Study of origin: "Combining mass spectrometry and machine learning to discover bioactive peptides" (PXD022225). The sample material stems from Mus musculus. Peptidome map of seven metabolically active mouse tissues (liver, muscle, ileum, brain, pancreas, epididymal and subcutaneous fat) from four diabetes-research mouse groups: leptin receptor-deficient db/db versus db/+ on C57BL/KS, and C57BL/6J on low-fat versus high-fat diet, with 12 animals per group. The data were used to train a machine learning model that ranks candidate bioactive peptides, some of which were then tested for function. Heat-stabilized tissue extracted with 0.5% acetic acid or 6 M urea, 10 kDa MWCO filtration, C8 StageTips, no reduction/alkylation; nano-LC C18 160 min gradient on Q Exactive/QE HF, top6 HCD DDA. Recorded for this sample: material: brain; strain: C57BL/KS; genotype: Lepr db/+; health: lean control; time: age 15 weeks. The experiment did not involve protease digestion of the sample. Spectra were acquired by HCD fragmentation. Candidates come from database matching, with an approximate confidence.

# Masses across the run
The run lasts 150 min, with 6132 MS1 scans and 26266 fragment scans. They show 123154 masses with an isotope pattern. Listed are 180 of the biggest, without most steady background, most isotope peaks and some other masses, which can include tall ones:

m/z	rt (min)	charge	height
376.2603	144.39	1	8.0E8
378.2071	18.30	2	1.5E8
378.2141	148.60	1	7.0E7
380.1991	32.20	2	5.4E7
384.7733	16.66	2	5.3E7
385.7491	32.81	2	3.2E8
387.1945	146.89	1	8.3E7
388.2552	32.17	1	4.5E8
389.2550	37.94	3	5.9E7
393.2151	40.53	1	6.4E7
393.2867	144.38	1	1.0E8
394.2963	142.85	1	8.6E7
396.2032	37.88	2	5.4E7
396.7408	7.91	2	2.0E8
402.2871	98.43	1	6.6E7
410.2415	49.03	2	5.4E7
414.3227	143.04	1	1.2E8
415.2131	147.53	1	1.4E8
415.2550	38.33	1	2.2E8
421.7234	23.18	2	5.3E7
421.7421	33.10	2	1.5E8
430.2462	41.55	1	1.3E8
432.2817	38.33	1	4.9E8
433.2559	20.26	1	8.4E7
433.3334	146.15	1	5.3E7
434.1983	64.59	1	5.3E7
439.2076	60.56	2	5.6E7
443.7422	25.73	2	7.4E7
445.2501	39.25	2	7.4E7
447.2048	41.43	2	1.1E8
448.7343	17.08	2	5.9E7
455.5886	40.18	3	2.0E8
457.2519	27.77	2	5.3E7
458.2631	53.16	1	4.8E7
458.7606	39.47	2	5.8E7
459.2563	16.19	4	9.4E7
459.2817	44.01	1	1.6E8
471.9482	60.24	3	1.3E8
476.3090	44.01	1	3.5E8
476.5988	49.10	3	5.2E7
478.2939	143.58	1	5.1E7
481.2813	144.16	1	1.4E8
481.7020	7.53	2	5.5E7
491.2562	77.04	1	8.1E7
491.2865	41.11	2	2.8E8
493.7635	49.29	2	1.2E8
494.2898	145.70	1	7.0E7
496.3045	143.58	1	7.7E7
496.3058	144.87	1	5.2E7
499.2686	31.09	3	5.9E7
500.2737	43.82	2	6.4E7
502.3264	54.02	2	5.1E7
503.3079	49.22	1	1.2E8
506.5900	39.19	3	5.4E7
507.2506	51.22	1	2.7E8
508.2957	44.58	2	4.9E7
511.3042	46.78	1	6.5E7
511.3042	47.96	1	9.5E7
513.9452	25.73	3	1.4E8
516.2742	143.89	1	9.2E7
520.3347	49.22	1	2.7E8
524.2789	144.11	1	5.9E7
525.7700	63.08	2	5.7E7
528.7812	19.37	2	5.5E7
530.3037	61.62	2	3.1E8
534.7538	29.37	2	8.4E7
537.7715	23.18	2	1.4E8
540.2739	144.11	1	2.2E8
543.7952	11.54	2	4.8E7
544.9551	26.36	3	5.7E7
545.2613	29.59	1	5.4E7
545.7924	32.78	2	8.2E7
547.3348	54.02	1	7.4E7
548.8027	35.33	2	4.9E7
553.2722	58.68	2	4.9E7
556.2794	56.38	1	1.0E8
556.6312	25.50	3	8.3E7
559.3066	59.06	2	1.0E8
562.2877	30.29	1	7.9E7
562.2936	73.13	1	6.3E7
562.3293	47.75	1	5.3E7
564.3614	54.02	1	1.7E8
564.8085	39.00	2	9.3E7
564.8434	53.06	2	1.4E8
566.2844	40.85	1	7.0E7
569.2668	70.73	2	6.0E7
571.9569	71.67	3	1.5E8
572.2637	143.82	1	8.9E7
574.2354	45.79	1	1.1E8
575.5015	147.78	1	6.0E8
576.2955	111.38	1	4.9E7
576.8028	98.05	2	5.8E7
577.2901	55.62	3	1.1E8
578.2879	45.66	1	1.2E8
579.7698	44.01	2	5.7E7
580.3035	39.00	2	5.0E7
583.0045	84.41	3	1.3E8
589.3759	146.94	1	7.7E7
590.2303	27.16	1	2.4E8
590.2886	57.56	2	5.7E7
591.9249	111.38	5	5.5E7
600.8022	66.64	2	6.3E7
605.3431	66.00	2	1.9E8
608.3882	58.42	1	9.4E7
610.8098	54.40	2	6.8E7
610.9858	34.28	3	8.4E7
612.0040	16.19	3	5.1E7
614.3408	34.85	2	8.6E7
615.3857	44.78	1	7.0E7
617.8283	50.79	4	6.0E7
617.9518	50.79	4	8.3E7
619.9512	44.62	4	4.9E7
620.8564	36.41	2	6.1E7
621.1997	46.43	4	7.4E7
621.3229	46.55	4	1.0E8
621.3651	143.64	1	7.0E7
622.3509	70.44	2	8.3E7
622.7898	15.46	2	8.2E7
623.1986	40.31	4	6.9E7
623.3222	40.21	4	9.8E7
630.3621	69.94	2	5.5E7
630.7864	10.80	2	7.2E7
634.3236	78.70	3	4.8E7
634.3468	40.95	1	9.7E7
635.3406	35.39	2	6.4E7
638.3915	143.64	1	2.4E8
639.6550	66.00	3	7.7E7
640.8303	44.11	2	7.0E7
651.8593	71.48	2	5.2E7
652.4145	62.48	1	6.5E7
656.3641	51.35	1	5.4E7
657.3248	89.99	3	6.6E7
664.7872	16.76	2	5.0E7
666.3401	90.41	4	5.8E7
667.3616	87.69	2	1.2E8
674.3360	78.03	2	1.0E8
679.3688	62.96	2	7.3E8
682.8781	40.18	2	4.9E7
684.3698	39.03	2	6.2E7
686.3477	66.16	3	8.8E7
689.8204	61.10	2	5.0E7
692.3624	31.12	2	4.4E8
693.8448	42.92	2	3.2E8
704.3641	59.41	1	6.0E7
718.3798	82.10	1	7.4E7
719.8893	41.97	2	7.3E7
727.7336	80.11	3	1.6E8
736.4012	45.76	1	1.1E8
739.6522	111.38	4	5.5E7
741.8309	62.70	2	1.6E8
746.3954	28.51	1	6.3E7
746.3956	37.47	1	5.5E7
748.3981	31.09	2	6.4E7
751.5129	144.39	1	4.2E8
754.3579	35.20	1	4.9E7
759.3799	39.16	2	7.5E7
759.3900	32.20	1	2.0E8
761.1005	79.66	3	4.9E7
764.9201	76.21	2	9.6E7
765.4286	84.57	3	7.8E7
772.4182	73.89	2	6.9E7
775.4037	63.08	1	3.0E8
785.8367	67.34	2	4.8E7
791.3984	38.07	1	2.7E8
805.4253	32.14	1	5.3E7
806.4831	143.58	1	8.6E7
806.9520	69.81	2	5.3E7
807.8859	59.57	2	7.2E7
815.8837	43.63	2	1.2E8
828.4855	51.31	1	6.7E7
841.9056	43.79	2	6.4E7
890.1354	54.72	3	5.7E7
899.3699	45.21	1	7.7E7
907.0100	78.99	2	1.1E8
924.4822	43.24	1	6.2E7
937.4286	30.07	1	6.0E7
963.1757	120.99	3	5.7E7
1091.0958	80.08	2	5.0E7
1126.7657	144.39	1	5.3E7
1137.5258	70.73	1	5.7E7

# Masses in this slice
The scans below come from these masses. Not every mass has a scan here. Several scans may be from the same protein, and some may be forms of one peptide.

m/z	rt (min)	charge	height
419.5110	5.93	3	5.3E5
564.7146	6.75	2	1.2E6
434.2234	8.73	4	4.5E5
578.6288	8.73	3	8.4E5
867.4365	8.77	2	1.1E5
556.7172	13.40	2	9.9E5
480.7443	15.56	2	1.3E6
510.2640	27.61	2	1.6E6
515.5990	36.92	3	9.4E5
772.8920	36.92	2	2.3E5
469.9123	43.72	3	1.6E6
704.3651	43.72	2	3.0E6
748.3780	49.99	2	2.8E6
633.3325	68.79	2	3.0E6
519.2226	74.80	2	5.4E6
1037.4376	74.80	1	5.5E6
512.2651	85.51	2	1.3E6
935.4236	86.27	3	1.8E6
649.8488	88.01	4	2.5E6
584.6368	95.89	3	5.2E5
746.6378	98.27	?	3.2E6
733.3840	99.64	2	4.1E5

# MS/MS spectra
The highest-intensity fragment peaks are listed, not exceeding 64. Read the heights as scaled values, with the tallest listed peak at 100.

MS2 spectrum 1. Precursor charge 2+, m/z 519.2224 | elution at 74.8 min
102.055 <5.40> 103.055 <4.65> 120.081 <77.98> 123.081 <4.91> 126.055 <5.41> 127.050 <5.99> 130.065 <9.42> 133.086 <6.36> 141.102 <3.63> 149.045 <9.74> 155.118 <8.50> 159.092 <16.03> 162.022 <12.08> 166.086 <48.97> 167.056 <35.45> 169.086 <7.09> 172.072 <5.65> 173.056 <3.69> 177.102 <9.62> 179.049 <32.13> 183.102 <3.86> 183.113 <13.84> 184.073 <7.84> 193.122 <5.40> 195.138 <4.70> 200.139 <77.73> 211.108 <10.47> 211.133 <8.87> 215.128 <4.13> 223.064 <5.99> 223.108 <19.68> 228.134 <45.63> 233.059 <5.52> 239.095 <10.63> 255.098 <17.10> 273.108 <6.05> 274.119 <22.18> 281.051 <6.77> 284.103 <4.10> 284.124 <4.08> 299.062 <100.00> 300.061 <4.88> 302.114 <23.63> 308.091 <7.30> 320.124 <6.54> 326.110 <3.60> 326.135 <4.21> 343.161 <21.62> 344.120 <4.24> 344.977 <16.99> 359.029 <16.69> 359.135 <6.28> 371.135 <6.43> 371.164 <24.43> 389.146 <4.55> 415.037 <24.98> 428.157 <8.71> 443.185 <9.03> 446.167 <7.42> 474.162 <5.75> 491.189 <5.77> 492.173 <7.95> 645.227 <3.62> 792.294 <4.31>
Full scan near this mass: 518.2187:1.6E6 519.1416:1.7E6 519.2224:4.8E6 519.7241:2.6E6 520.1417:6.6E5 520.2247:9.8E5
Marked peaks: y1 at 166.086, y2 at 223.108, b2 at 228.134, b3 at 343.161, y3-NH3 at 320.124, y5-H2O at 491.189, y5-NH3 at 492.173, y7-H2O at 792.294, b2-NH3 at 211.108, b3-NH3 at 326.135, a2 at 200.139, internal GDNG at 344.120, internal DWG at 359.135, internal DWGD at 474.162, F immonium at 120.081, W immonium at 159.092
Candidate: NLDWGDNGF
Confidence: secure, 98%
Source protein: Cathepsin B (Ctsb, P10605)

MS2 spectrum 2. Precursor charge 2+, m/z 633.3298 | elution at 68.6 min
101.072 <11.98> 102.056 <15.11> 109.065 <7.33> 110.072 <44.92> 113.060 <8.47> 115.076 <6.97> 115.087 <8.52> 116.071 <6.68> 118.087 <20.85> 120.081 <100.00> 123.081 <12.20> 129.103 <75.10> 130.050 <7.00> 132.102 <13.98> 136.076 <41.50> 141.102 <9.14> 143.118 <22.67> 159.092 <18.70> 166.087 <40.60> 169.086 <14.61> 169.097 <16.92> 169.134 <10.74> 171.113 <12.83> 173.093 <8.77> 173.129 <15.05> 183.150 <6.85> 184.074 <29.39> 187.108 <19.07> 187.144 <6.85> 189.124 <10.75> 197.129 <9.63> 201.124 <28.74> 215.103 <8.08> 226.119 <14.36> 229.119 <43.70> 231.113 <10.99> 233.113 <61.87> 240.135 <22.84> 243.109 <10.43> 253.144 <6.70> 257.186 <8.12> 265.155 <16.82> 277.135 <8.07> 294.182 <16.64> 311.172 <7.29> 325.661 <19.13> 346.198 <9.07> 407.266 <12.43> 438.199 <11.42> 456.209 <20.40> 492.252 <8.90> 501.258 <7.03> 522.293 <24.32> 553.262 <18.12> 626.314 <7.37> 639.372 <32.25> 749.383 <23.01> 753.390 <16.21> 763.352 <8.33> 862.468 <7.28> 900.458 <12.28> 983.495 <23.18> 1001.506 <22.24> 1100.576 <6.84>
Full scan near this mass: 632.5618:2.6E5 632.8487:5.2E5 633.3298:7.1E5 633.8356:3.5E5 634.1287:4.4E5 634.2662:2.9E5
Marked peaks: y1 at 166.087, y2 at 265.155, b8 at 753.390, b9 at 900.458, b10 at 1001.506, b10++ at 501.258, b11 at 1100.576, b2-NH3 at 226.119, b10-H2O at 983.495, b10-H2O++ at 492.252, E immonium at 102.056, F immonium at 120.081
Candidate: KNGPVEGAFTVF
Confidence: probable, 90%
Source protein: Cathepsin B (Ctsb, P10605)

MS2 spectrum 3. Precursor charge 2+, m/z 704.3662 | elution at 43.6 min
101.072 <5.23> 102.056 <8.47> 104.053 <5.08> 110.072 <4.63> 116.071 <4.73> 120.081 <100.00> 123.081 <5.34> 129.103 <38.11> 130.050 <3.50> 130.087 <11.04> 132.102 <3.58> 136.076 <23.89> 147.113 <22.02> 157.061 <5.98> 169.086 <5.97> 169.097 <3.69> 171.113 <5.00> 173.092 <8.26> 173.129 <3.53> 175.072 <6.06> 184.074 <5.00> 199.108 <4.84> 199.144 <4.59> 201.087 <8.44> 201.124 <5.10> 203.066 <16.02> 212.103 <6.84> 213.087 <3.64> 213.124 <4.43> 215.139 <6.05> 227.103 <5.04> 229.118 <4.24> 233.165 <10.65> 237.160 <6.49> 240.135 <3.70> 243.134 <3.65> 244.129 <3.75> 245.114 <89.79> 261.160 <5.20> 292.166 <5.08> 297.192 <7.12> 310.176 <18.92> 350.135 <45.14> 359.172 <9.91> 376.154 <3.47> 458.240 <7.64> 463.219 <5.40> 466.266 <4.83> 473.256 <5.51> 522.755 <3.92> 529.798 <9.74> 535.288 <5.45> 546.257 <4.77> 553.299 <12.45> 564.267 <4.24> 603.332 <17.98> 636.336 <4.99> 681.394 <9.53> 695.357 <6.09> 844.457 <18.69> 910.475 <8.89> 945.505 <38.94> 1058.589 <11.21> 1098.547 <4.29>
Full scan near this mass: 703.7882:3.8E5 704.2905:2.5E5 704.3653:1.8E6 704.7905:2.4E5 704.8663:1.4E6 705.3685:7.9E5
Marked peaks: y1 at 147.113, y2 at 310.176, y4 at 466.266, y5 at 553.299, y6 at 681.394, y7 at 844.457, y8 at 945.505, y8++ at 473.256, y9 at 1058.589, y9++ at 529.798, y10++ at 603.332, b2 at 203.066, b3 at 350.135, b4 at 463.219, b5 at 564.267, b10 at 1098.547, y1-H2O at 129.103, y1-NH3 at 130.087, y2-H2O at 292.166, y5-H2O at 535.288, b5-H2O at 546.257, a2 at 175.072, precursor-H2O++ at 695.357, internal LT at 215.139, internal FL-CO at 233.165, internal SGV at 244.129, internal FL at 261.160, F immonium at 120.081, Y immonium at 136.076
Candidate: SDFLTYKSGVYK
Confidence: secure, 99%
Source protein: Cathepsin B (Ctsb, P10605)

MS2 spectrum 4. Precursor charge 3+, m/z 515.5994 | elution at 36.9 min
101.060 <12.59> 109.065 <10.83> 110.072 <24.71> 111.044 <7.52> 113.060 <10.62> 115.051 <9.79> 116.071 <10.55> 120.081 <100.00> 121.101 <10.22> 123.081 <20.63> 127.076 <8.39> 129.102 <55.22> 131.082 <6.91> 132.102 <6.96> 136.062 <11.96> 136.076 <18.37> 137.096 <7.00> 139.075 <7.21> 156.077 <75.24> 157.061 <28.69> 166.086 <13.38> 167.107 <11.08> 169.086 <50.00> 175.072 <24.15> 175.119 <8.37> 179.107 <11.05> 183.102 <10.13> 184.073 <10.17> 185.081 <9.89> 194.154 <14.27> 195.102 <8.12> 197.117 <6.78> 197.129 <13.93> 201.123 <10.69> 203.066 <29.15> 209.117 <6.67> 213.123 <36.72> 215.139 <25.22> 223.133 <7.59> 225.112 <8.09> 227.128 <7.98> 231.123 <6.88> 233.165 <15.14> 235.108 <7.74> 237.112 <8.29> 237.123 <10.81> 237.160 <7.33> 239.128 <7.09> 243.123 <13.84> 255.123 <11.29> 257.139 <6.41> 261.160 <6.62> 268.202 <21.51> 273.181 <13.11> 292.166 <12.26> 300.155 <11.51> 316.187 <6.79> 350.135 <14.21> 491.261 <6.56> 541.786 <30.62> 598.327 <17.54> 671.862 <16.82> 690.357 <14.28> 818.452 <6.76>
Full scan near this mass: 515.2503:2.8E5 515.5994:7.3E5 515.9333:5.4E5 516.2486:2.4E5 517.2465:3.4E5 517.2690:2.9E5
Relative to scan 3, this peptide measures about 137.06 Da heavier. Shared peaks include that scan's b2 and b3. Moved by the same mass, divided by the ion's charge: that scan's y5 to 690.357 (y6 here), y6 to 818.452 (y7 here), y8++ to 541.786 (y9++ here), y9++ to 598.327 (y10++ here), y10++ to 671.862 (y11++ here).
Marked peaks: y1 at 156.077, y6 at 690.357, y7 at 818.452, y8++ at 491.261, y9++ at 541.786, y10++ at 598.327, y11++ at 671.862, b2 at 203.066, b3 at 350.135, a2 at 175.072, H immonium at 110.072, F immonium at 120.081, Y immonium at 136.076
Candidate: SDFLTYKSGVYKH
Confidence: secure, 99%
Source protein: Cathepsin B (Ctsb, P10605)

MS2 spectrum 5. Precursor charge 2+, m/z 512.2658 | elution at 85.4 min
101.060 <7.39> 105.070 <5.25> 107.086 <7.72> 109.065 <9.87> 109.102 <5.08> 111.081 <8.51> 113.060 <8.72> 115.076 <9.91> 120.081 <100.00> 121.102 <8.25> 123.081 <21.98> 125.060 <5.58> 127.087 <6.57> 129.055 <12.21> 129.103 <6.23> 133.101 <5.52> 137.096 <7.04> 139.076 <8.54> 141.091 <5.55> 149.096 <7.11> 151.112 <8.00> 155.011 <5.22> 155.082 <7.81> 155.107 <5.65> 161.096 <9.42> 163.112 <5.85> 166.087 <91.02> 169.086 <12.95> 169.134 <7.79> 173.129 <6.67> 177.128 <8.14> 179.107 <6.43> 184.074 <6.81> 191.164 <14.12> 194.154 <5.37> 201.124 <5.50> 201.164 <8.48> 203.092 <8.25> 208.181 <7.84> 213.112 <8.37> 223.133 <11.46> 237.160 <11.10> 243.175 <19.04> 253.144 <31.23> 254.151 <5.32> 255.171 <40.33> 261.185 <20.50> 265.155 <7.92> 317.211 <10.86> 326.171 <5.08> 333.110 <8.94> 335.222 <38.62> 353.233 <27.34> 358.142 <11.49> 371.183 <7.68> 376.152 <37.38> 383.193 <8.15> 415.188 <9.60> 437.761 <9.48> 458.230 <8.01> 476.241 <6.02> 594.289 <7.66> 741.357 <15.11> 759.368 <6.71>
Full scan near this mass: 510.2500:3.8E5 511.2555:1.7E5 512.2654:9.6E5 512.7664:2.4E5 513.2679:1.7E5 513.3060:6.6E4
Relative to scan 2, the neutral mass is about 242.13 Da lighter. Shared peaks include scan 2's y1 and y2. Shifted by that mass: scan 2's b10 to 759.368 (b8 here).
Marked peaks: y1 at 166.087, y2 at 265.155, b2 at 155.082, b3 at 254.151, b4 at 383.193, b8 at 759.368, b8-H2O at 741.357, a2 at 127.087, internal PVE at 326.171, F immonium at 120.081
Candidate: GPVEGAFTVF
Confidence: favoured, 80%
Source protein: Cathepsin B (Ctsb, P10605), if the peptide is right

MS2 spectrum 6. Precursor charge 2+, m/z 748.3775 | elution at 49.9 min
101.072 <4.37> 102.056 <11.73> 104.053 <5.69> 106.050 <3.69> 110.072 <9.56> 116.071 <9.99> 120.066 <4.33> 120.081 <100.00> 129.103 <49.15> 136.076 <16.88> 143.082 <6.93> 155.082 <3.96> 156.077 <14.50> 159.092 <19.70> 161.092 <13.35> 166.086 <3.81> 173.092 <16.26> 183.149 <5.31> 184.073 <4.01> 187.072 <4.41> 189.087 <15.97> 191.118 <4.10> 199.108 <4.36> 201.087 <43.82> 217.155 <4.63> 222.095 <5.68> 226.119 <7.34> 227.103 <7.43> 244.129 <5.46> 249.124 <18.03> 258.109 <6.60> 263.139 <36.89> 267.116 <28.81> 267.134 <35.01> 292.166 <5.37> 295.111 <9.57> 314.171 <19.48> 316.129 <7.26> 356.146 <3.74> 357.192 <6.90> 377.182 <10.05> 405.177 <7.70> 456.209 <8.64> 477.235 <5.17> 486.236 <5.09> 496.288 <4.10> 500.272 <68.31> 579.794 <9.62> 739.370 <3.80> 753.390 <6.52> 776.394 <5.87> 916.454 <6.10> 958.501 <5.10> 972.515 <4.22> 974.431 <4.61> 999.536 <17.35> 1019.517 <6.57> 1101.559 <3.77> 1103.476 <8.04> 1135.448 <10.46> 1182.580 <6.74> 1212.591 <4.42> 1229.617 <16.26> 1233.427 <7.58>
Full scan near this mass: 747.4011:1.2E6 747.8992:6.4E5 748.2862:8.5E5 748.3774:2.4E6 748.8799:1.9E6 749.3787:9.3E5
Marked peaks: y1 at 120.066, y2 at 267.134, y10 at 1019.517, y11 at 1182.580, b2 at 201.087, b3 at 314.171, b4 at 477.235, b7 at 776.394, b9 at 972.515, b10 at 1101.559, b11++ at 579.794, b12 at 1229.617, y1-H2O at 102.056, y2-H2O at 249.124, y4-H2O at 377.182, b12-NH3 at 1212.591, a2 at 173.092, precursor-H2O++ at 739.370, internal GP at 155.082, internal EG at 187.072, internal EGA at 258.109, internal YK at 292.166, internal EGAF at 405.177, F immonium at 120.081, Y immonium at 136.076
Candidate: AEIYKNGPVEGAFT
Confidence: secure, 99%
Source protein: Cathepsin B (Ctsb, P10605)

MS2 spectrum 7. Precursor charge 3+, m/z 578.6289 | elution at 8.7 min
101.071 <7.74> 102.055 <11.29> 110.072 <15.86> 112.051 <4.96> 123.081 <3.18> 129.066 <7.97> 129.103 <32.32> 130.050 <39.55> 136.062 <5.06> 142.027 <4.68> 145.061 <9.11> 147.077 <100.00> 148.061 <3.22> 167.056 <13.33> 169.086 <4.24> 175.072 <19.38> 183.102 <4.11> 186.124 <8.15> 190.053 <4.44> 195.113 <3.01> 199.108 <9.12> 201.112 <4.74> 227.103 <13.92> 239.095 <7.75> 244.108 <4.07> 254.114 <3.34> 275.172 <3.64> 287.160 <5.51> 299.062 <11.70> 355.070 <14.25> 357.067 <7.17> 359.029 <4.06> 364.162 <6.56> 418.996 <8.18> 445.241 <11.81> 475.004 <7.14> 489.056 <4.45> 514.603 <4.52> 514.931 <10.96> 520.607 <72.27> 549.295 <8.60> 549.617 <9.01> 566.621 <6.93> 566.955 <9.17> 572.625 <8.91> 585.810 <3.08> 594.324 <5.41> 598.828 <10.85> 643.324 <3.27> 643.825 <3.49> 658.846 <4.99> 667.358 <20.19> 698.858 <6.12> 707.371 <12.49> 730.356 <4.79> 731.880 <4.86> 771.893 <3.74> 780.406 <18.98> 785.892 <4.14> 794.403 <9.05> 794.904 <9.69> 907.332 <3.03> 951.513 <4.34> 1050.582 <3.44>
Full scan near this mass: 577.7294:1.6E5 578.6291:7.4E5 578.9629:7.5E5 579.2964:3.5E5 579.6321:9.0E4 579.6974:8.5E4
Marked peaks: y1 at 147.077, y2 at 275.172, y10++ at 549.295, y11++ at 598.828, y12++ at 667.358, y13++ at 731.880, y14++ at 780.406, y14+++ at 520.607, y15+++ at 549.617, b2 at 175.072, b14++ at 730.356, b15++ at 794.403, y1-H2O at 129.066, y1-NH3 at 130.050, y12-NH3++ at 658.846, y14-NH3++ at 771.893, b3-H2O at 254.114, b15-NH3++ at 785.892, precursor-H2O+++ at 572.625, internal GK at 186.124, internal PE-CO at 199.108, internal PE at 227.103, internal PEH at 364.162, Q immonium at 101.071, E immonium at 102.055, H immonium at 110.072, b15++ 13C at 794.904
Candidate: SSPEHVNRPINGNGKQ
Confidence: probable, 90%
Source protein: Glutathione S-transferase P 1 (Gstp1, P19157) (or a close relative)

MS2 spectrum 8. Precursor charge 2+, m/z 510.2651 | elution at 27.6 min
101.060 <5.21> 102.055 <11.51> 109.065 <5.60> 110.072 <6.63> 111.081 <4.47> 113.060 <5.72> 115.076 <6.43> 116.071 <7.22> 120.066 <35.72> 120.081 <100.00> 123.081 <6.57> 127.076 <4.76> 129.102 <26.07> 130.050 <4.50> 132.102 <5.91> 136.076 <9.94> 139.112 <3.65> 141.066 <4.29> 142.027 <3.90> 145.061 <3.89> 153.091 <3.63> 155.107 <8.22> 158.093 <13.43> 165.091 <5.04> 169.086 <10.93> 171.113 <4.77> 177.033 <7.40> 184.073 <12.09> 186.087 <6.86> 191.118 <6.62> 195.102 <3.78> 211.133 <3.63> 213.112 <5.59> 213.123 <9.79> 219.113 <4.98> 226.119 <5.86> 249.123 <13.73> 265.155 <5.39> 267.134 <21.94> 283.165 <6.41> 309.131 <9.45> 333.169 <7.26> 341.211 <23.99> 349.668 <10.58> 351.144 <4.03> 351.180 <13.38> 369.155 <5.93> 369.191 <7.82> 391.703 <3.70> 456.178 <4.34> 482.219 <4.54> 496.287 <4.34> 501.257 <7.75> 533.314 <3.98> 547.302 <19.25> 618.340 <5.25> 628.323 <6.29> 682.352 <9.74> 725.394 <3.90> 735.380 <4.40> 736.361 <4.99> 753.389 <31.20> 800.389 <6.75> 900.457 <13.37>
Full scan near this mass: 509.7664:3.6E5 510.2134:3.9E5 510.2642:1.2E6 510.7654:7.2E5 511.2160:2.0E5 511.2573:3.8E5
Compared with scan 6, this peptide measures about 476.22 Da lighter. Recurring here: scan 6's y1 and y2. Moved by the same mass: that scan's b9 to 496.287 (b5 here), b12 to 753.389 (b8 here).
Marked peaks: y1 at 120.066, y2 at 267.134, b5 at 496.287, b7 at 682.352, b8 at 753.389, b9 at 900.457, y1-H2O at 102.055, y2-H2O at 249.123, b2-NH3 at 226.119, b7-NH3++ at 333.169, b8-H2O at 735.380, b8-NH3 at 736.361, a8 at 725.394, precursor-H2O++ at 501.257, internal AF-CO at 191.118, internal AF at 219.113, F immonium at 120.081
Candidate: KNGPVEGAFT
Confidence: probable, 90%
Source protein: Cathepsin B (Ctsb, P10605)

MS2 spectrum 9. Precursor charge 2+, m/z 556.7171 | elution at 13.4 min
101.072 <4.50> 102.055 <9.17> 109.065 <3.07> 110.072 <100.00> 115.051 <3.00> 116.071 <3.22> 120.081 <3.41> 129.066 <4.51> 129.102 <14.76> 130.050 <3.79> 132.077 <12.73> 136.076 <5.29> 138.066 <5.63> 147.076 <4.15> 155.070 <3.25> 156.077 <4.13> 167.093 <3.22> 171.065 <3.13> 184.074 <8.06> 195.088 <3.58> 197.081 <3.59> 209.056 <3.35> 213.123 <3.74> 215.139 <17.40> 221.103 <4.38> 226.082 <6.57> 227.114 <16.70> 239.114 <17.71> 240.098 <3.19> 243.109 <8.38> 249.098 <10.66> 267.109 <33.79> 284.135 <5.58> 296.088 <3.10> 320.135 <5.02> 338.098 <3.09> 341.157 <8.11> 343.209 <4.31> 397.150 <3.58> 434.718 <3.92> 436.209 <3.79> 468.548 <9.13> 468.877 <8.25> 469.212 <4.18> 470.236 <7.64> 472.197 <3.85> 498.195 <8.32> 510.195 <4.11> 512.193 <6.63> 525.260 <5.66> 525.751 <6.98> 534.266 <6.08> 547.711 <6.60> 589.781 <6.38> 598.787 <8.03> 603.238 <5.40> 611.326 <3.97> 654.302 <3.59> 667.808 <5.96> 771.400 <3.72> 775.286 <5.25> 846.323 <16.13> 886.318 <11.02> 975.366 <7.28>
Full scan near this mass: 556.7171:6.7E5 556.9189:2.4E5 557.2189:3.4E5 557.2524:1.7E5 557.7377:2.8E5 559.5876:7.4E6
Marked peaks: y2 at 227.114, y3 at 284.135, y4 at 341.157, y5 at 472.197, y6 at 603.238, y8 at 775.286, y9 at 846.323, y10 at 975.366, b2 at 267.109, b5 at 510.195, b9 at 886.318, b10++ at 512.193, b2-H2O at 249.098, b3-H2O at 320.135, a2 at 239.114, precursor-H2O++ at 547.711, internal AG-CO at 101.072, internal GG at 115.051, internal AG at 129.066, internal GH-CO at 167.093, internal GH at 195.088, E immonium at 102.055, H immonium at 110.072
Candidate: HEAGDMMGGHA
Confidence: secure, 99%
Source protein: Cathepsin B (Ctsb, P10605)

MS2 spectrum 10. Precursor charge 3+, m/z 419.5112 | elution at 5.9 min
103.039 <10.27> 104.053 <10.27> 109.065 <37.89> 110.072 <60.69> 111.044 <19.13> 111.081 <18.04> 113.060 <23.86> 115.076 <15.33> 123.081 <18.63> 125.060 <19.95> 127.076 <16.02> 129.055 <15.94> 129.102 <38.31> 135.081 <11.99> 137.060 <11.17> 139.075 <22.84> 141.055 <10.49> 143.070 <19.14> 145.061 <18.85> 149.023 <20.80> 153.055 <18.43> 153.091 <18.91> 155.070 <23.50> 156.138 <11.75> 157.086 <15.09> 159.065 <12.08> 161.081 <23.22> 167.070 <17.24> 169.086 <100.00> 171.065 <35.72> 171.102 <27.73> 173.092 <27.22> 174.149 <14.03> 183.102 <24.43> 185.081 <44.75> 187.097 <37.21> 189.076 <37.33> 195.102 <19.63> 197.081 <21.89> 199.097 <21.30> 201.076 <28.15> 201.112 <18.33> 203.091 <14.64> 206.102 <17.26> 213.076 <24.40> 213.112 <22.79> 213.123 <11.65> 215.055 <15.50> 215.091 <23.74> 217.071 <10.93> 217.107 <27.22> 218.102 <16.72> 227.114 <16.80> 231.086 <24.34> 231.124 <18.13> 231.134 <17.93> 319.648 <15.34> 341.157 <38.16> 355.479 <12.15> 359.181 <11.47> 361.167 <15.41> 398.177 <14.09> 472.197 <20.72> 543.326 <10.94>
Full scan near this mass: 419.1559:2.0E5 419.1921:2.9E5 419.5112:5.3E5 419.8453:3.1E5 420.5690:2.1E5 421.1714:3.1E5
Relative to scan 9, the neutral mass is about 144.09 Da heavier. Shared peaks include that scan's y2, y4 and y5.
Marked peaks: y2 at 227.114, y4 at 341.157, y5 at 472.197, b6++ at 319.648, precursor-CH4SO+++ at 398.177, M immonium at 104.053, H immonium at 110.072
Candidate: KHEAGDM(ox)MGGHA
Confidence: probable, 85%
Next best: KHEAGDMM(ox)GGHA - outside chance, 5%
Source protein: Cathepsin B (Ctsb, P10605)

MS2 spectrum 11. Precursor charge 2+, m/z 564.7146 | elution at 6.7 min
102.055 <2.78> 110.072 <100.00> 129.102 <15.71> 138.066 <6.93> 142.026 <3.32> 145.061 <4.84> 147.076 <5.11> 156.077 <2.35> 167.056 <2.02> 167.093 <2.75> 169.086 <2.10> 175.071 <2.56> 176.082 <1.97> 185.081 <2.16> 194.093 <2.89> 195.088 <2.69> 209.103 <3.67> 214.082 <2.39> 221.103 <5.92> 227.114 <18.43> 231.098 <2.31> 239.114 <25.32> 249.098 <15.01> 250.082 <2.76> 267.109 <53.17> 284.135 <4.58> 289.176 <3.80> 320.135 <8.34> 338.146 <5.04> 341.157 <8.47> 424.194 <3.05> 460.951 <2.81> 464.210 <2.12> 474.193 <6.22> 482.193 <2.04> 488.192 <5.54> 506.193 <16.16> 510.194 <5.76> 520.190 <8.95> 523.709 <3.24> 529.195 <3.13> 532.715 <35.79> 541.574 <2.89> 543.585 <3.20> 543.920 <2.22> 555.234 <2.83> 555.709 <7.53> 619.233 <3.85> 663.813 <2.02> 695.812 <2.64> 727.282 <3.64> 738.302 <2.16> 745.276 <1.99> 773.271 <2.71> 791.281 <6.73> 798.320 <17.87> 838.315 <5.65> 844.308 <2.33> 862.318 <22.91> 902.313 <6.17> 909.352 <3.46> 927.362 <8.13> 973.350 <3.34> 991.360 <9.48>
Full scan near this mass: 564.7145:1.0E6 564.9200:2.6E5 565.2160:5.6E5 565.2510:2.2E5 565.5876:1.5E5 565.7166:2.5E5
Against scan 9, the neutral mass is about 16.00 Da heavier. Shared peaks include scan 9's b2, b5, y2, y3 and y4. Shifted by that mass, divided by the ion's charge: that scan's b9 to 902.313, b10++ to 520.190, y5 to 488.192, y6 to 619.233, y8 to 791.281.
Marked peaks: y2 at 227.114, y3 at 284.135, y4 at 341.157, y5 at 488.192, y6 at 619.233, y8 at 791.281, y9 at 862.318, y10 at 991.360, b2 at 267.109, b3 at 338.146, b5 at 510.194, b9 at 902.313, b10++ at 520.190, y2-H2O at 209.103, y5-CH4SO at 424.194, y6-CH4SO at 555.234, y8-CH4SO at 727.282, y8-H2O at 773.271, y9-CH4SO at 798.320, y9-H2O at 844.308, y10-CH4SO at 927.362, y10-H2O at 973.350, b2-H2O at 249.098, b3-H2O at 320.135, b9-CH4SO at 838.315, a2 at 239.114, precursor-CH4SO++ at 532.715, precursor-H2O++ at 555.709, internal GH-CO at 167.093, internal GH at 195.088, E immonium at 102.055, H immonium at 110.072
Candidate: HEAGDMM(ox)GGHA
Confidence: probable, 95%
Next best: HEAGDM(ox)MGGHA - outside chance, 5%
Source protein: Cathepsin B (Ctsb, P10605)

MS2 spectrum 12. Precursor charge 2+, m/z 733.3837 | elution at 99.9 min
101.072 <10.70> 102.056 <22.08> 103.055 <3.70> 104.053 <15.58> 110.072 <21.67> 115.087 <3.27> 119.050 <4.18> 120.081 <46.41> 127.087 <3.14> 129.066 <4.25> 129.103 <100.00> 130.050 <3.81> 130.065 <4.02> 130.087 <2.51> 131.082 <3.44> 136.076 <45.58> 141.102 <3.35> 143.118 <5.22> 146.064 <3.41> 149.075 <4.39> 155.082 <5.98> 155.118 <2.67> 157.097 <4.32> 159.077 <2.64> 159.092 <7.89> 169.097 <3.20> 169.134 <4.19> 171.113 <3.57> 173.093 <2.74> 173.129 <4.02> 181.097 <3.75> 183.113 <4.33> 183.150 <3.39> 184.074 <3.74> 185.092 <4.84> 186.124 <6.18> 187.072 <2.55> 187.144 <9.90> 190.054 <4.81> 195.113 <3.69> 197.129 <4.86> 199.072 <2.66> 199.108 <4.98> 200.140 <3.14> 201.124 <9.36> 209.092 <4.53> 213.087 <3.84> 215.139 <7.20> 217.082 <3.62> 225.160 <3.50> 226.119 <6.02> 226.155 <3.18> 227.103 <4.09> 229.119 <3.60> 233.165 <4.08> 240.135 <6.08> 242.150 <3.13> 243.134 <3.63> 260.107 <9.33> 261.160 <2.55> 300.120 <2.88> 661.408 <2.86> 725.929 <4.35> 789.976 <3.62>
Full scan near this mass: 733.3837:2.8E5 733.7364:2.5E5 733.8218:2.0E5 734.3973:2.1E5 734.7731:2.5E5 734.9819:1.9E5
Marked peaks: no ion series assigned
Candidate: no reliable match

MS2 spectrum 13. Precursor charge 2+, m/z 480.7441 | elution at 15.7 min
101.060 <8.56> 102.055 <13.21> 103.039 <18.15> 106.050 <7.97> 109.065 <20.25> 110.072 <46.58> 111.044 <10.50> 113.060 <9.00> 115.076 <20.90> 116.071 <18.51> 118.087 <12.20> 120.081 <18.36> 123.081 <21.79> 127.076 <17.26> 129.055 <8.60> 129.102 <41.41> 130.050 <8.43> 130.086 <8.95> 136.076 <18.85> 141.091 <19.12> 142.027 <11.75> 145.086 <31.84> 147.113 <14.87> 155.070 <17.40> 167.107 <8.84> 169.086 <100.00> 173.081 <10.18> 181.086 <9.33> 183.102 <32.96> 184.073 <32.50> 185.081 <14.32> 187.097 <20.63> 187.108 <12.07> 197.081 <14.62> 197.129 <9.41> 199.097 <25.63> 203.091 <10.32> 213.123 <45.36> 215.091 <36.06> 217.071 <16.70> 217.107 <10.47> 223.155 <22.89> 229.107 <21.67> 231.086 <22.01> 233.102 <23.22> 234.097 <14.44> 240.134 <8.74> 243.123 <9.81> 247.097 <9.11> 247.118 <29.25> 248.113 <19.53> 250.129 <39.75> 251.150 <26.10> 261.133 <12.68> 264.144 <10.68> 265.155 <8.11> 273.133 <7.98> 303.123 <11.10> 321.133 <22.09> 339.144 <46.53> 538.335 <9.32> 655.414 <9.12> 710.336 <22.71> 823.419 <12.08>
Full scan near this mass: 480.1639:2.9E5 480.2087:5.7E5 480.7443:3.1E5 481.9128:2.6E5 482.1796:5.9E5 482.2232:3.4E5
Marked peaks: y1 at 147.113, y6 at 710.336, y7 at 823.419, b2 at 251.150, y1-H2O at 129.102, y1-NH3 at 130.086, a2 at 223.155, E immonium at 102.055, H immonium at 110.072, F immonium at 120.081
Candidate: HLTGEFEK
Confidence: uncertain, 55%
Source protein: GTP-binding nuclear protein Ran (Ran, P62827) (or a close relative), if the peptide is right

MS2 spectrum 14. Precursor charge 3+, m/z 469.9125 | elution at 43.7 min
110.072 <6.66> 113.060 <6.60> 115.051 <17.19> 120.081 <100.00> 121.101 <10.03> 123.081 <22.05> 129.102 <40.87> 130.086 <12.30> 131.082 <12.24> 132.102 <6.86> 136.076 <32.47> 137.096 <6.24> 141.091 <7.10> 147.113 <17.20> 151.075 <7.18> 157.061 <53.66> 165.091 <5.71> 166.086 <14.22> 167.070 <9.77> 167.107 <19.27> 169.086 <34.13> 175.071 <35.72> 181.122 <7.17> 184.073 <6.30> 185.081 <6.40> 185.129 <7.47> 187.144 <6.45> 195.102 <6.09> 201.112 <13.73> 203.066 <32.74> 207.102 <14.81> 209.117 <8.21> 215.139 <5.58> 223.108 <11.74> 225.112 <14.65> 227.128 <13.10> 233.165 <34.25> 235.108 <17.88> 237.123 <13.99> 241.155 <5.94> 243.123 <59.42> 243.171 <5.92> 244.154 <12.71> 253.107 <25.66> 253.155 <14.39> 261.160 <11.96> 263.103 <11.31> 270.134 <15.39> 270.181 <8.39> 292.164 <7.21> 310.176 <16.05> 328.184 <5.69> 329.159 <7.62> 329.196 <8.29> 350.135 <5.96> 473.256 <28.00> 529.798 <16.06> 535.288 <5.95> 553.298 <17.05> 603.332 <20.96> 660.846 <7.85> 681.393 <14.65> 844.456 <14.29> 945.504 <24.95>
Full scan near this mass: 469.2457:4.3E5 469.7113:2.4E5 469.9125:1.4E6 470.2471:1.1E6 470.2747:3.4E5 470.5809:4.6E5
The same neutral mass as scan 3, at another charge and at about the same time. Recurring here: that scan's y2, y5, y6, y7, y8, y8++, y9++ and y10++.
Marked peaks: y1 at 147.113, y2 at 310.176, y5 at 553.298, y6 at 681.393, y7 at 844.456, y8 at 945.504, y8++ at 473.256, y9++ at 529.798, y10++ at 603.332, y11++ at 660.846, b2 at 203.066, b3 at 350.135, y1-H2O at 129.102, y1-NH3 at 130.086, y2-H2O at 292.164, y5-H2O at 535.288, a2 at 175.071, F immonium at 120.081, Y immonium at 136.076
Candidate: SDFLTYKSGVYK
Confidence: secure, 99%
Source protein: Cathepsin B (Ctsb, P10605)

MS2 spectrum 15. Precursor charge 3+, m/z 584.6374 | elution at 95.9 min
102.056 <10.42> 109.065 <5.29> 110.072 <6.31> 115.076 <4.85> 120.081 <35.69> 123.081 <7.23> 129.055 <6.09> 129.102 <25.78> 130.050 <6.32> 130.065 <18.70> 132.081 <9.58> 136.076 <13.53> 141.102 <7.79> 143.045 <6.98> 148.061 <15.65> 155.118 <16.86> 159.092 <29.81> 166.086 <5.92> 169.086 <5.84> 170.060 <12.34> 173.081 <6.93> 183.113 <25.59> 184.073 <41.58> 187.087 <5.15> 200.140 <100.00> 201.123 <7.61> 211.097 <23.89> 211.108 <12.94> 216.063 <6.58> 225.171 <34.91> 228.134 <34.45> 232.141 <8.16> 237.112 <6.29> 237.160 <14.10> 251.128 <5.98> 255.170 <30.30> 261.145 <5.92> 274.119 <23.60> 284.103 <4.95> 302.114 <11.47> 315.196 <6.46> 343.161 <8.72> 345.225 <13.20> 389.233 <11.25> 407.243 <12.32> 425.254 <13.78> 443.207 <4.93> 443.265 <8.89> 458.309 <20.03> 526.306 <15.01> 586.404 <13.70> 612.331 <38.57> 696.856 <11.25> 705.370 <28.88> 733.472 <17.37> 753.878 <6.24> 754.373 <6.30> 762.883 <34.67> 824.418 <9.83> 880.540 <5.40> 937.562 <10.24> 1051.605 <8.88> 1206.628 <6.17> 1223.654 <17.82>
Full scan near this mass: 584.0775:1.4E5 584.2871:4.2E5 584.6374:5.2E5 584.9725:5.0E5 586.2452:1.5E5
Relative to scan 1, this peptide measures about 714.46 Da heavier. The peaks in common include that scan's b2 and b3. Moved by the same mass: scan 1's y1 to 880.540 (y7 here), y2 to 937.562 (y8 here).
Marked peaks: y2 at 232.141, y3 at 345.225, y4 at 458.309, y5 at 586.404, y6 at 733.472, y7 at 880.540, y8 at 937.562, y9 at 1051.605, y9++ at 526.306, y11 at 1223.654, y11++ at 612.331, y12++ at 705.370, y13++ at 762.883, b2 at 228.134, b3 at 343.161, y11-NH3 at 1206.628, y12-NH3++ at 696.856, y13-H2O++ at 753.878, y13-NH3++ at 754.373, b2-NH3 at 211.108, a2 at 200.140, internal DW-CO at 274.119, internal DW at 302.114, F immonium at 120.081, W immonium at 159.092
Candidate: NLDWGDNGFFKILRG
Confidence: secure, 99%
Source protein: Cathepsin B (Ctsb, P10605)

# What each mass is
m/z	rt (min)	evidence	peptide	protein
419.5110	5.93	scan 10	KHEAGDM(ox)MGGHA (site uncertain)	Ctsb
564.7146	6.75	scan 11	HEAGDMM(ox)GGHA (site uncertain)	Ctsb
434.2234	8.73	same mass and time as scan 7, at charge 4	SSPEHVNRPINGNGKQ	Gstp1 (or a close relative)
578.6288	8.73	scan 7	SSPEHVNRPINGNGKQ	Gstp1 (or a close relative)
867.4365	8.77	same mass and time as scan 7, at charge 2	SSPEHVNRPINGNGKQ	Gstp1 (or a close relative)
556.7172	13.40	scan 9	HEAGDMMGGHA	Ctsb
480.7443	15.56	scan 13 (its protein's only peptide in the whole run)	HLTGEFEK (uncertain)	Ran (or a close relative), if the peptide is right (rests on one peptide)
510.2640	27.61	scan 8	KNGPVEGAFT	Ctsb
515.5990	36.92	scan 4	SDFLTYKSGVYKH	Ctsb
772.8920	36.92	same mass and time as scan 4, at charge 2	SDFLTYKSGVYKH	Ctsb
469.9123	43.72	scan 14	SDFLTYKSGVYK	Ctsb
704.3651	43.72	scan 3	SDFLTYKSGVYK	Ctsb
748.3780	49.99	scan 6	AEIYKNGPVEGAFT	Ctsb
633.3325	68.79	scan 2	KNGPVEGAFTVF	Ctsb
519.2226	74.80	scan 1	NLDWGDNGF	Ctsb
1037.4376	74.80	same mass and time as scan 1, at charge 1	NLDWGDNGF	Ctsb
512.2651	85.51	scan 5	GPVEGAFTVF (uncertain)	Ctsb, if the peptide is right
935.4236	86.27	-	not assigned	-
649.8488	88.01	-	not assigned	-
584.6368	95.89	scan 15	NLDWGDNGFFKILRG	Ctsb
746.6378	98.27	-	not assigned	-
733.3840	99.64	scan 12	not assigned	-

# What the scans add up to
- Scans 1, 2, 3, 4, 6, 8, 9, 10, 11, 14 and 15: 9 peptides of Cathepsin B (Ctsb, P10605). These scans cover residues 241-279 and 301-315 of its 339 residues. Scan 5 may belong here too.